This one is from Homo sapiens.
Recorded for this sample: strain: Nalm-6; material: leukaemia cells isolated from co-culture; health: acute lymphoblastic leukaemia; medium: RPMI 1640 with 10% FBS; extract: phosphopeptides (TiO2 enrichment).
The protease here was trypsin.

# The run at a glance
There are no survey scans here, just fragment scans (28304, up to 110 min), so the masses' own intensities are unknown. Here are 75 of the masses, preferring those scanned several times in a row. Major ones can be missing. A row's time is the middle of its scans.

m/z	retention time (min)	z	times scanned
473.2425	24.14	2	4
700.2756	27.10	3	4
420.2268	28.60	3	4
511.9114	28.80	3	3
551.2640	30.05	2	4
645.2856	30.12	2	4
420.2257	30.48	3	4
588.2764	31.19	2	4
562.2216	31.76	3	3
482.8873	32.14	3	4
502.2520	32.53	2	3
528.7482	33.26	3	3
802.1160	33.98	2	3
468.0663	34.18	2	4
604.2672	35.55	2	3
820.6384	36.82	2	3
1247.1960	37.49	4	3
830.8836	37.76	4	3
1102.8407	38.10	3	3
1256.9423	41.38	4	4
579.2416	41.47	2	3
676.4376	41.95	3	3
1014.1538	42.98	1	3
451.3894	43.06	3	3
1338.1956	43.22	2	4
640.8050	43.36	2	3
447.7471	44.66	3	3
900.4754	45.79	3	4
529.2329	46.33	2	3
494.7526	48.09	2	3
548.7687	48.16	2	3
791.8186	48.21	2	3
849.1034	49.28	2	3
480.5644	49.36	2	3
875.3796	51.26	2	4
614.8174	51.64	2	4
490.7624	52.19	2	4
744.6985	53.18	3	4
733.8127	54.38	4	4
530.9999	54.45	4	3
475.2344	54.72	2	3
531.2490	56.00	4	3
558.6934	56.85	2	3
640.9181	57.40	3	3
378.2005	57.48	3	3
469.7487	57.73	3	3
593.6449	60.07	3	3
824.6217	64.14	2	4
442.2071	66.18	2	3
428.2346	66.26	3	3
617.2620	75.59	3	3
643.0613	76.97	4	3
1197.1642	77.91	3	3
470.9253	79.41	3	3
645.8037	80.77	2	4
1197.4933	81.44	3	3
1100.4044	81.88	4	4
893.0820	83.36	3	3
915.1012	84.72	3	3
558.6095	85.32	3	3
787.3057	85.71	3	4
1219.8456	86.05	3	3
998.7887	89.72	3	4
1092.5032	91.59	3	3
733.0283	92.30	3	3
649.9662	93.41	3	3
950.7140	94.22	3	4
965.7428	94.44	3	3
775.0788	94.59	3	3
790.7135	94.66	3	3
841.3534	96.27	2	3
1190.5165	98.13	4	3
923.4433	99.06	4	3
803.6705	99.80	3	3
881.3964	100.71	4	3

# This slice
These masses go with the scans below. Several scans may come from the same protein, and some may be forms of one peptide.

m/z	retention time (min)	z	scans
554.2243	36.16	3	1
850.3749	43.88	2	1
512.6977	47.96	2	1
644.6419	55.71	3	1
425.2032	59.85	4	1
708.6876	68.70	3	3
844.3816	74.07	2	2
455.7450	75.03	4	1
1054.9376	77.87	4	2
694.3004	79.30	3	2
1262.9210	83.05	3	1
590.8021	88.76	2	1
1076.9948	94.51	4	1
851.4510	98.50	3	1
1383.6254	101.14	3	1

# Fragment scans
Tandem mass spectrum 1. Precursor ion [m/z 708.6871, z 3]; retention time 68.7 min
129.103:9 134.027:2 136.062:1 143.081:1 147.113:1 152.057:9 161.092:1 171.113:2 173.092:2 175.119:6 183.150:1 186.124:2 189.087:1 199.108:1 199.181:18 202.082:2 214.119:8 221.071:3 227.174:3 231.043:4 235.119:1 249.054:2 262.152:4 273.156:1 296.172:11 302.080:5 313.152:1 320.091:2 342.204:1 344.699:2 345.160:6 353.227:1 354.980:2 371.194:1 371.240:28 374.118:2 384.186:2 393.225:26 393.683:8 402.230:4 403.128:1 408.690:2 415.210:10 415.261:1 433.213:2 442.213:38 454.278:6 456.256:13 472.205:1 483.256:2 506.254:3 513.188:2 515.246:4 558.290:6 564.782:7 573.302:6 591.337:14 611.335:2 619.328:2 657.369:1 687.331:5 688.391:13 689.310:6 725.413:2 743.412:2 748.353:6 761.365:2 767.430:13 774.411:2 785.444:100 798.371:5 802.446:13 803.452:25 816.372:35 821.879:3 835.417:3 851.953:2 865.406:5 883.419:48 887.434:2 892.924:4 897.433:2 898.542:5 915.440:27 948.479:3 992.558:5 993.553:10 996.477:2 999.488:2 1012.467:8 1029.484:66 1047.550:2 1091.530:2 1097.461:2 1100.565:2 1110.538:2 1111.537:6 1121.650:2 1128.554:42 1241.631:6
Likeliest peptide: KSNLDEEVNVIPPHT(+79.97)PVR (99%)
Protein: Retinoblastoma-associated protein (RB1, P06400)
Matched peaks: 175.119 = y1+ +R; 371.240 = y3+ +PV; 186.124 = y3++; 689.310 = y5+ +HT(+79.97); 345.160 = y5++; 393.683 = y6++ +P; 883.419 = y7+ +P; 442.213 = y7++; 558.290 = b5+; 687.331 = b6+ +E; 816.372 = b7+ +E; 408.690 = b7++; 915.440 = b8+ +V; 1029.484 = b9+ +N; 515.246 = b9++; 1128.554 = b10+ +V; 564.782 = b10++; 1241.631 = b11+ +I; 353.227 = y3-H2O+; 454.278 = y4-H3PO4+; 591.337 = y5-H3PO4+; 296.172 = y5-H3PO4++; 688.391 = y6-H3PO4+; 344.699 = y6-H3PO4++; 785.444 = y7-H3PO4+; 865.406 = y7-H2O+; 393.225 = y7-H3PO4++; 199.108 = b2-NH3+; 313.152 = b3-NH3+; 798.371 = b7-H2O+; 897.433 = b8-H2O+; 1012.467 = b9-NH3+; 1110.538 = b10-H2O+; 1111.537 = b10-NH3+; 1100.565 = a10+; 202.082 = SN internal; 214.119 = VN internal; 235.119 = PH internal; 374.118 = DEE internal; 472.205 = NLDE internal; 513.188 = PPHT(+79.97) internal

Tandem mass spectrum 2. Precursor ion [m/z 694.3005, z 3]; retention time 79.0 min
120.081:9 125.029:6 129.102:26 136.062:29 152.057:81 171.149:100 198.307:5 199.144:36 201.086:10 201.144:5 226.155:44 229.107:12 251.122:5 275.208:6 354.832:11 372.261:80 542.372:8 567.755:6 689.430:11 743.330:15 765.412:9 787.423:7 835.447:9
Likeliest peptide: VVEAVNS(+79.97)DSDS(+79.97)EFGIPKK (35%) / VVEAVNS(+79.97)DS(+79.97)DSEFGIPKK (30%) / VVEAVNSDS(+79.97)DS(+79.97)EFGIPKK (25%)
Positional isomers that this scan does not fully resolve.
Protein: DNA topoisomerase 2-beta (TOP2B, Q02880)
Matched peaks, taking the likeliest candidate: 275.208 = y2+ +KK; 372.261 = y3+ +P; 542.372 = y5+ +GI; 689.430 = y6+ +F; 199.144 = b2+ +VV; 129.102 = y1-H2O+; 171.149 = a2+; 201.086 = EA internal; 226.155 = PK internal; 120.081 = imm F

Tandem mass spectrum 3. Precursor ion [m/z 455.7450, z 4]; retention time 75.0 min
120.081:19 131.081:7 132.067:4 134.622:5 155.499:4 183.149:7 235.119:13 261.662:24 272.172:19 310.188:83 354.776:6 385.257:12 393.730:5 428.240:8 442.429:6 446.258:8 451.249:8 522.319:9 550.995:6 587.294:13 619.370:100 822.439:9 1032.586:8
Likeliest peptide: ASTRPPTLS(+79.97)PIPHIPR (70%) / AS(+79.97)TRPPTLSPIPHIPR (10%) / ASTRPPT(+79.97)LSPIPHIPR (5%)
Positional isomers that this scan does not fully resolve.
Protein: Retinoblastoma-associated protein (RB1, P06400)
Matched peaks, taking the likeliest candidate: 272.172 = y2+ +PR; 385.257 = y3+ +I; 522.319 = y4+ +H; 261.662 = y4++; 619.370 = y5+ +P; 310.188 = y5++; 822.439 = y14-H2O++; 131.081 = a2+; 235.119 = PH internal

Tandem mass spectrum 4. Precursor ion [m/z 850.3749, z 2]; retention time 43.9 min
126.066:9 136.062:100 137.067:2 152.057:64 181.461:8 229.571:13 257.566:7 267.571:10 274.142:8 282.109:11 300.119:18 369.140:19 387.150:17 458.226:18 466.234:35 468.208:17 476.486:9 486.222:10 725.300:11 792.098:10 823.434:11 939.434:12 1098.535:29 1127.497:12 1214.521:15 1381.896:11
Likeliest peptide: unassigned

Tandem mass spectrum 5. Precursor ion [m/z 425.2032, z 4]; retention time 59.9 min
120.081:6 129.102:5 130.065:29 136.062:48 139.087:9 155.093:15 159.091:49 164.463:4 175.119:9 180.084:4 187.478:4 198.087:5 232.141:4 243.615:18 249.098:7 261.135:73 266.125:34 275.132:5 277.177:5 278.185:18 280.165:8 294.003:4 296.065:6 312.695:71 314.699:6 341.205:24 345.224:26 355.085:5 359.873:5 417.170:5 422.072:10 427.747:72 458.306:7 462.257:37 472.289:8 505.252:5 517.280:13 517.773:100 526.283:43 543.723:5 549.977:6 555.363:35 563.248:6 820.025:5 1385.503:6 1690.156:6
Likeliest peptide: HQPWQS(+79.97)PERPLSR (99%)
Protein: Zinc phosphodiesterase ELAC protein 2 (ELAC2, Q9BQ52)
Matched peaks: 175.119 = y1+ +R; 472.289 = y4+ +PLS; 314.699 = y5++ +R; 427.747 = y7++ +PE; 266.125 = b2+ +HQ; 275.132 = b4++ +PW; 462.257 = y8-H3PO4++; 526.283 = y9-H3PO4++; 249.098 = b2-NH3+; 159.091 = imm W

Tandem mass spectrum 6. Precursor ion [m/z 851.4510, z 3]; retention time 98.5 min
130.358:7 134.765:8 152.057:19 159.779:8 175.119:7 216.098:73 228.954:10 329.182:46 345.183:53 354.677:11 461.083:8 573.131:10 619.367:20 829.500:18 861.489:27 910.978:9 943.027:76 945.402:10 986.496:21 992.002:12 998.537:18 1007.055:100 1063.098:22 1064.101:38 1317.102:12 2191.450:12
Likeliest peptide: TNILQYASTRPPTLS(+79.97)PIPHIPR (65%) / TNILQYASTRPPT(+79.97)LSPIPHIPR (10%) / TNILQYAS(+79.97)TRPPTLSPIPHIPR (10%)
Positional isomers that this scan does not fully resolve.
Protein: Retinoblastoma-associated protein (RB1, P06400)
Matched peaks, taking the likeliest candidate: 175.119 = y1+ +R; 619.367 = y5+; 829.500 = y7+ +PI; 216.098 = b2+ +TN; 329.182 = b3+ +I; 861.489 = y16-H3PO4++; 943.027 = y17-H3PO4++; 1007.055 = y18-H3PO4++

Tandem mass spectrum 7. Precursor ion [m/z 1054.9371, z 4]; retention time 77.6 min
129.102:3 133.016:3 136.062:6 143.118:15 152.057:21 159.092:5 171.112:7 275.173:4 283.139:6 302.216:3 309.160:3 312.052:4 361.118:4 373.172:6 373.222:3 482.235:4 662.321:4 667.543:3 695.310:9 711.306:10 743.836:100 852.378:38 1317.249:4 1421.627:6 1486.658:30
Likeliest peptide: AVSDWIDEQEKGSSEQAES(+79.97)DNMDVPPEDDSKEGAGEQK (20%) / AVSDWIDEQEKGSS(+79.97)EQAESDNMDVPPEDDSKEGAGEQK (20%) / AVSDWIDEQEKGS(+79.97)SEQAESDNMDVPPEDDSKEGAGEQK (20%)
Positional isomers that this scan does not fully resolve.
Protein: Interleukin enhancer-binding factor 3 (ILF3, Q12906), if the peptide is right
Matched peaks, taking the likeliest candidate: 275.173 = y2+ +QK; 695.310 = y13++; 1486.658 = y14+ +P; 743.836 = y14++; 171.112 = b2+ +AV; 373.172 = b4+ +SD; 129.102 = y1-H2O+; 143.118 = a2+; 361.118 = DNM internal; 159.092 = imm W

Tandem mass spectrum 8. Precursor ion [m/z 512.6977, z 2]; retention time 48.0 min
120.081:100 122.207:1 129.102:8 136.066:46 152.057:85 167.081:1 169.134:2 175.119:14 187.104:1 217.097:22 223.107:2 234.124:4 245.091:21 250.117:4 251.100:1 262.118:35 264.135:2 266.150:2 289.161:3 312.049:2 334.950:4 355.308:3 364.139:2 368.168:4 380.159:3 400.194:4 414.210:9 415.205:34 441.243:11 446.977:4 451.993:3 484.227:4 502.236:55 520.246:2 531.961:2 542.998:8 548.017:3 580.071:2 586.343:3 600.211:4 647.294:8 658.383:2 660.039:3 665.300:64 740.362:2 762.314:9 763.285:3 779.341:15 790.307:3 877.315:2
Likeliest peptide: FNYSGS(+79.97)GGR (85%) / FNYS(+79.97)GSGGR (15%)
Positional isomers that this scan does not fully resolve.
Protein: Interleukin enhancer-binding factor 3 (ILF3, Q12906)
Matched peaks, taking the likeliest candidate: 175.119 = y1+ +R; 289.161 = y3+ +GG; 600.211 = y6+ +SGS(+79.97); 763.285 = y7+ +Y; 877.315 = y8+ +N; 262.118 = b2+ +FN; 415.205 = y5-H3PO4+; 502.236 = y6-H3PO4+; 665.300 = y7-H3PO4+; 779.341 = y8-H3PO4+; 245.091 = b2-NH3+; 234.124 = a2+; 120.081 = imm F

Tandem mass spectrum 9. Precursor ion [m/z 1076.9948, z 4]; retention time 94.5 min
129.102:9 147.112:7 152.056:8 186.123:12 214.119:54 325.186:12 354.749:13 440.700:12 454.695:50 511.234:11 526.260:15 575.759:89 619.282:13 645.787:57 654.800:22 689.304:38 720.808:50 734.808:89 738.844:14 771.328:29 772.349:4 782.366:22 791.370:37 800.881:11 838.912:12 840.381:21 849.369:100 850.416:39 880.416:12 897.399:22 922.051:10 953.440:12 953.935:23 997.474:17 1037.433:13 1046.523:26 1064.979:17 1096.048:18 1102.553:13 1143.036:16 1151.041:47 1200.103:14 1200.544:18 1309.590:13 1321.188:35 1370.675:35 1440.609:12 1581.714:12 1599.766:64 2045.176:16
Likeliest peptide: DREGPTDHLESAC(+57.02)PLNLPLQNNHT(+79.97)AADMYLSPVRS(+79.97)PK with an M+1 precursor (35%) / DREGPTDHLESAC(+57.02)PLNLPLQNNHTAADMY(+79.97)LSPVRS(+79.97)PK with an M+1 precursor (20%) / DREGPTDHLESAC(+57.02)PLNLPLQNNHTAADMYLS(+79.97)PVRS(+79.97)PK with an M+1 precursor (10%) / DREGPTDHLESAC(+57.02)PLNLPLQNNHT(+79.97)AADMYLS(+79.97)PVRSPK with an M+1 precursor (10%)
Positional isomers that this scan does not fully resolve.
Protein: Retinoblastoma-associated protein (RB1, P06400), if the peptide is right
Matched peaks, taking the likeliest candidate: 147.112 = y1+ +K; 850.416 = y7+; 771.328 = b7+; 454.695 = b8++ +H; 511.234 = b9++ +L; 575.759 = b10++ +E; 619.282 = b11++ +S; 654.800 = b12++ +A; 734.808 = b13++ +C(+57.02); 953.440 = b17++; 129.102 = y1-H2O+; 1151.041 = y20-H3PO4++; 645.787 = b12-H2O++; 325.186 = PLN internal; 953.935 = b17++ iso1

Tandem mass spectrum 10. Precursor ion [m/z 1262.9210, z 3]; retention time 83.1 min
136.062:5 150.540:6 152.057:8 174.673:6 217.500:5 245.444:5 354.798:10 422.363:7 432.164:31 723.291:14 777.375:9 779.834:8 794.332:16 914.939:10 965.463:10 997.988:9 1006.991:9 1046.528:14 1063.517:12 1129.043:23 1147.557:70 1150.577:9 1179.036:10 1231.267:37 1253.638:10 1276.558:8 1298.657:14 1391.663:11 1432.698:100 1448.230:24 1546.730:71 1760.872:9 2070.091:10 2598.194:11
Likeliest peptide: (-17.03)-QHS(+79.97)NPGHAGPFPVVSVHNTTINPTSPTTATMANANR (60%)
Protein: E3 ubiquitin-protein ligase TRIM33 (TRIM33, Q9UPN9), if the peptide is right
Matched peaks: 777.375 = y7+; 1147.557 = y11+; 1432.698 = y14+ +PTS; 1546.730 = y15+ +N; 1760.872 = y17+ +TI; 1448.230 = y28++; 432.164 = b4-H3PO4+; 723.291 = b7-H3PO4+; 794.332 = b8-H3PO4+; 779.834 = b15-NH3++; 1129.043 = b22-H3PO4++

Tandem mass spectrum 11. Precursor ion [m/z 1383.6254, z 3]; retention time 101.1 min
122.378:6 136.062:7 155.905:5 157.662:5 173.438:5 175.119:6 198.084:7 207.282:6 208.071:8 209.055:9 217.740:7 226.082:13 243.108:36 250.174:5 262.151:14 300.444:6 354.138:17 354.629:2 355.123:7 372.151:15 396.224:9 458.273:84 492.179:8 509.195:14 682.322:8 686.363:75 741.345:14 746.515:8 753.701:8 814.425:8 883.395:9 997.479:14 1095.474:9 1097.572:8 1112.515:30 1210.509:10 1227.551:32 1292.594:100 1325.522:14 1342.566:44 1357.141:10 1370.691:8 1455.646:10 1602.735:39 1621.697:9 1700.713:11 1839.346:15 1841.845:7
Likeliest peptide: QNEPGLQTEDVQKPPLQMDNSVFLDDDS(+79.97)NQPMPVSR (90%)
Protein: UPF0688 protein C1orf174 (C1orf174, Q8IYL3)
Matched peaks: 175.119 = y1+ +R; 262.151 = y2+ +S; 458.273 = y4+ +PV; 686.363 = y6+ +PM; 814.425 = y7+ +Q; 1095.474 = y9+ +S(+79.97)N; 1210.509 = y10+ +D; 1325.522 = y11+ +D; 1700.713 = y14+ +FLD; 243.108 = b2+ +QN; 372.151 = b3+ +E; 997.479 = y9-H3PO4+; 1112.515 = y10-H3PO4+; 1227.551 = y11-H3PO4+; 1342.566 = y12-H3PO4+; 1455.646 = y13-H3PO4+; 1602.735 = y14-H3PO4+; 1292.594 = y23-H3PO4++; 226.082 = b2-NH3+; 354.138 = b3-H2O+; 355.123 = b3-NH3+; 509.195 = b5-NH3+; 396.224 = PGLQ internal; 682.322 = PPLQMD internal

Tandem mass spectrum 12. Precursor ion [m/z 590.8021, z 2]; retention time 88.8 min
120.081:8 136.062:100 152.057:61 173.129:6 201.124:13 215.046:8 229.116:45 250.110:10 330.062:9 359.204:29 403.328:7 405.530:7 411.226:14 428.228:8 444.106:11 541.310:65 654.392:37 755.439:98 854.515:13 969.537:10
Likeliest peptide: LDVTILS(+79.97)PSR (99%)
Protein: Filamin-B (FLNB, O75369)
Matched peaks: 359.204 = y3+ +PSR; 229.116 = b2+ +LD; 428.228 = y4-H3PO4+; 541.310 = y5-H3PO4+; 654.392 = y6-H3PO4+; 755.439 = y7-H3PO4+; 854.515 = y8-H3PO4+; 969.537 = y9-H3PO4+; 411.226 = b4-H2O+; 201.124 = a2+

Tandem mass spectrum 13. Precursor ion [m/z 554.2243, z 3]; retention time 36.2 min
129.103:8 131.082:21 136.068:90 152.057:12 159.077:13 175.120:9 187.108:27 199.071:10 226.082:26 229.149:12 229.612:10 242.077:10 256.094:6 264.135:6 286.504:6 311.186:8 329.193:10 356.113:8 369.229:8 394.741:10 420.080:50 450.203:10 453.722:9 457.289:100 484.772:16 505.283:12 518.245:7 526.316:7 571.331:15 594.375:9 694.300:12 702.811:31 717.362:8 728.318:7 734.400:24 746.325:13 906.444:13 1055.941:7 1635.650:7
Likeliest peptide: ASGS(+79.97)ENEGDYNPGRK (99%)
Protein: DNA topoisomerase 2-beta (TOP2B, Q02880)
Matched peaks: 457.289 = y4+; 229.149 = y4++; 571.331 = y5+ +N; 734.400 = y6+ +Y; 906.444 = y8+ +GD; 453.722 = y8++; 518.245 = y9++ +E; 159.077 = b2+ +AS; 129.103 = y1-H2O+; 717.362 = y6-NH3+; 702.811 = y13-H3PO4++; 746.325 = y14-H3PO4++; 131.082 = a2+; 311.186 = PGR internal

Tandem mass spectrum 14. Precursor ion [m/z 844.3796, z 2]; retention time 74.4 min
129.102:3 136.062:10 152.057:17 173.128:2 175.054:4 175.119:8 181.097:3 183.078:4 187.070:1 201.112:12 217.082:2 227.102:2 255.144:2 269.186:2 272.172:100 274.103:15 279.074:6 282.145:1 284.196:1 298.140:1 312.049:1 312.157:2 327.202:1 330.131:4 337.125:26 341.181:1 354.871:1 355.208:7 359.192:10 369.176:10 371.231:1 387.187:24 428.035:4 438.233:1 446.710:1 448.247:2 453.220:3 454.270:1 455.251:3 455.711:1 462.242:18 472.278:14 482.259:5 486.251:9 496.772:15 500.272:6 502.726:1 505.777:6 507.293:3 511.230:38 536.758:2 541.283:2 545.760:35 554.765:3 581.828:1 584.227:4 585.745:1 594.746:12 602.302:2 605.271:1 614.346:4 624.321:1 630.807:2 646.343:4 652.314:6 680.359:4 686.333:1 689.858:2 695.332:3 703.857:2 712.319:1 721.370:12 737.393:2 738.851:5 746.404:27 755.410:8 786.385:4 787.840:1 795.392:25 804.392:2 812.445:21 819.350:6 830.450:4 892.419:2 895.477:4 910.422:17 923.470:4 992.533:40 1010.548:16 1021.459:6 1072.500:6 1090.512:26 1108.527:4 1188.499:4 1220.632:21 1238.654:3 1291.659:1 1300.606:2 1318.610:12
Likeliest peptide: ISEGLPT(+79.97)PTKMT(+79.97)PR (99%)
Protein: Retinoblastoma-associated protein (RB1, P06400)
Matched peaks: 175.119 = y1+ +R; 272.172 = y2+ +P; 584.227 = y4+ +MT(+79.97); 712.319 = y5+ +K; 910.422 = y7+ +PT; 455.711 = y7++; 1188.499 = y9+ +PT(+79.97); 594.746 = y9++; 787.840 = y13++; 387.187 = b4+; 500.272 = b5+ +L; 255.144 = y2-NH3+; 355.208 = y3-H3PO4+; 486.251 = y4-H3PO4+; 614.346 = y5-H3PO4+; 812.445 = y7-H3PO4+; 892.419 = y7-H2O+; 446.710 = y7-H2O++; 1090.512 = y9-H3PO4+; 545.760 = y9-H3PO4++; 585.745 = y9-H2O++; 602.302 = y10-H3PO4++; 630.807 = y11-H3PO4++; 695.332 = y12-H3PO4++; 738.851 = y13-H3PO4++; 312.157 = b3-H2O+; 369.176 = b4-H2O+; 482.259 = b5-H2O+; 680.359 = b7-H3PO4+; 1318.610 = b12-H3PO4+; 173.128 = a2+; 359.192 = a4+; 472.278 = a5+; 795.392 = parent-H3PO4++; 187.070 = EG internal; 217.082 = SE internal; 274.103 = SEG internal; 279.074 = PT(+79.97) internal; 327.202 = PTK internal; 605.271 = PT(+79.97)PTK internal

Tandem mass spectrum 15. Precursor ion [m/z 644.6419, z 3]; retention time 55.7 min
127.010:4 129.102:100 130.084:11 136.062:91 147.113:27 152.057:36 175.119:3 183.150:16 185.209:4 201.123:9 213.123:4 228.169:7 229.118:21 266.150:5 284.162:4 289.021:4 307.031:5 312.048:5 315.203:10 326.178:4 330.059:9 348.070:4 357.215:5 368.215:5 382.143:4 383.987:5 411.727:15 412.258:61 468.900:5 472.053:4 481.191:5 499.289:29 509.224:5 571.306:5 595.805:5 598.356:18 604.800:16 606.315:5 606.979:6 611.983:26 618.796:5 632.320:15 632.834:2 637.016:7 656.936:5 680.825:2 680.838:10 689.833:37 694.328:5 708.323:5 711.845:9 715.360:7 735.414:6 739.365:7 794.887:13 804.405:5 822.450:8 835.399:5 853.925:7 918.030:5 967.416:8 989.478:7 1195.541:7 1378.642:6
Likeliest peptide: KVEVDGSLS(+79.97)DSHVSPPAK (90%) / KVEVDGS(+79.97)LSDSHVSPPAK (5%)
Positional isomers that this scan does not fully resolve.
Protein: ATPase family AAA domain-containing protein 2B (ATAD2B, Q9ULI0)
Matched peaks, taking the likeliest candidate: 147.113 = y1+ +K; 315.203 = y3+ +PA; 412.258 = y4+ +P; 499.289 = y5+ +S; 598.356 = y6+ +V; 735.414 = y7+ +H; 368.215 = y7++; 822.450 = y8+ +S; 411.727 = y8++; 228.169 = b2+ +KV; 357.215 = b3+ +E; 571.306 = b5+ +VD; 715.360 = b7+ +GS; 129.102 = y1-H2O+; 130.084 = y1-NH3+; 201.123 = y2-NH3+; 632.320 = y13-H3PO4++; 1378.642 = y14-H3PO4+; 689.833 = y14-H3PO4++; 739.365 = y15-H3PO4++; 618.796 = b12-H3PO4++; 708.323 = b13-H2O++; 711.845 = b14-H3PO4++; 611.983 = parent-H3PO4+++; 229.118 = VE internal; 266.150 = PPA internal; 284.162 = VSP internal

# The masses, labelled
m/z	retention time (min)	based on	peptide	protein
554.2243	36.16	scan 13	ASGS(+79.97)ENEGDYNPGRK	TOP2B
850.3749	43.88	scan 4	unknown	-
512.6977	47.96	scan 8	FNYSGS(+79.97)GGR (site uncertain)	ILF3
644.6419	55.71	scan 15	KVEVDGSLS(+79.97)DSHVSPPAK (site uncertain)	ATAD2B
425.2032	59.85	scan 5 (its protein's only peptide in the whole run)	HQPWQS(+79.97)PERPLSR	ELAC2 (rests on one peptide)
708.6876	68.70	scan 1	KSNLDEEVNVIPPHT(+79.97)PVR	RB1
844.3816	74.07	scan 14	ISEGLPT(+79.97)PTKMT(+79.97)PR	RB1
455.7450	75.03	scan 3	ASTRPPTLS(+79.97)PIPHIPR (site uncertain)	RB1
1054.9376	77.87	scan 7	AVSDWIDEQEKGSSEQAES(+79.97)DNMDVPPEDDSKEGAGEQK (only a guess)	ILF3, if the peptide is right
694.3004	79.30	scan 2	VVEAVNS(+79.97)DSDS(+79.97)EFGIPKK (site uncertain)	TOP2B
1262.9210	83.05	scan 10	(-17.03)-QHS(+79.97)NPGHAGPFPVVSVHNTTINPTSPTTATMANANR (uncertain)	TRIM33, if the peptide is right
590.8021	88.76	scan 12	LDVTILS(+79.97)PSR	FLNB
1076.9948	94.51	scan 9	DREGPTDHLESAC(+57.02)PLNLPLQNNHT(+79.97)AADMYLSPVRS(+79.97)PK with an M+1 precursor (only a guess)	RB1, if the peptide is right
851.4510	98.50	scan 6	TNILQYASTRPPTLS(+79.97)PIPHIPR (site uncertain)	RB1
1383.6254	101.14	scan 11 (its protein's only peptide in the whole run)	QNEPGLQTEDVQKPPLQMDNSVFLDDDS(+79.97)NQPMPVSR	C1orf174 (rests on one peptide)

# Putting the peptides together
- Scans 1, 3, 6 and 14: 4 peptides of Retinoblastoma-associated protein (RB1, P06400). These scans cover residues 359-376, 766-787 and 815-828 of its 928 residues. Scan 9 may belong here too.
- Scans 2 and 13: 2 peptides of DNA topoisomerase 2-beta (TOP2B, Q02880). These scans cover residues 1516-1533 and 1549-1563 of its 1626 residues.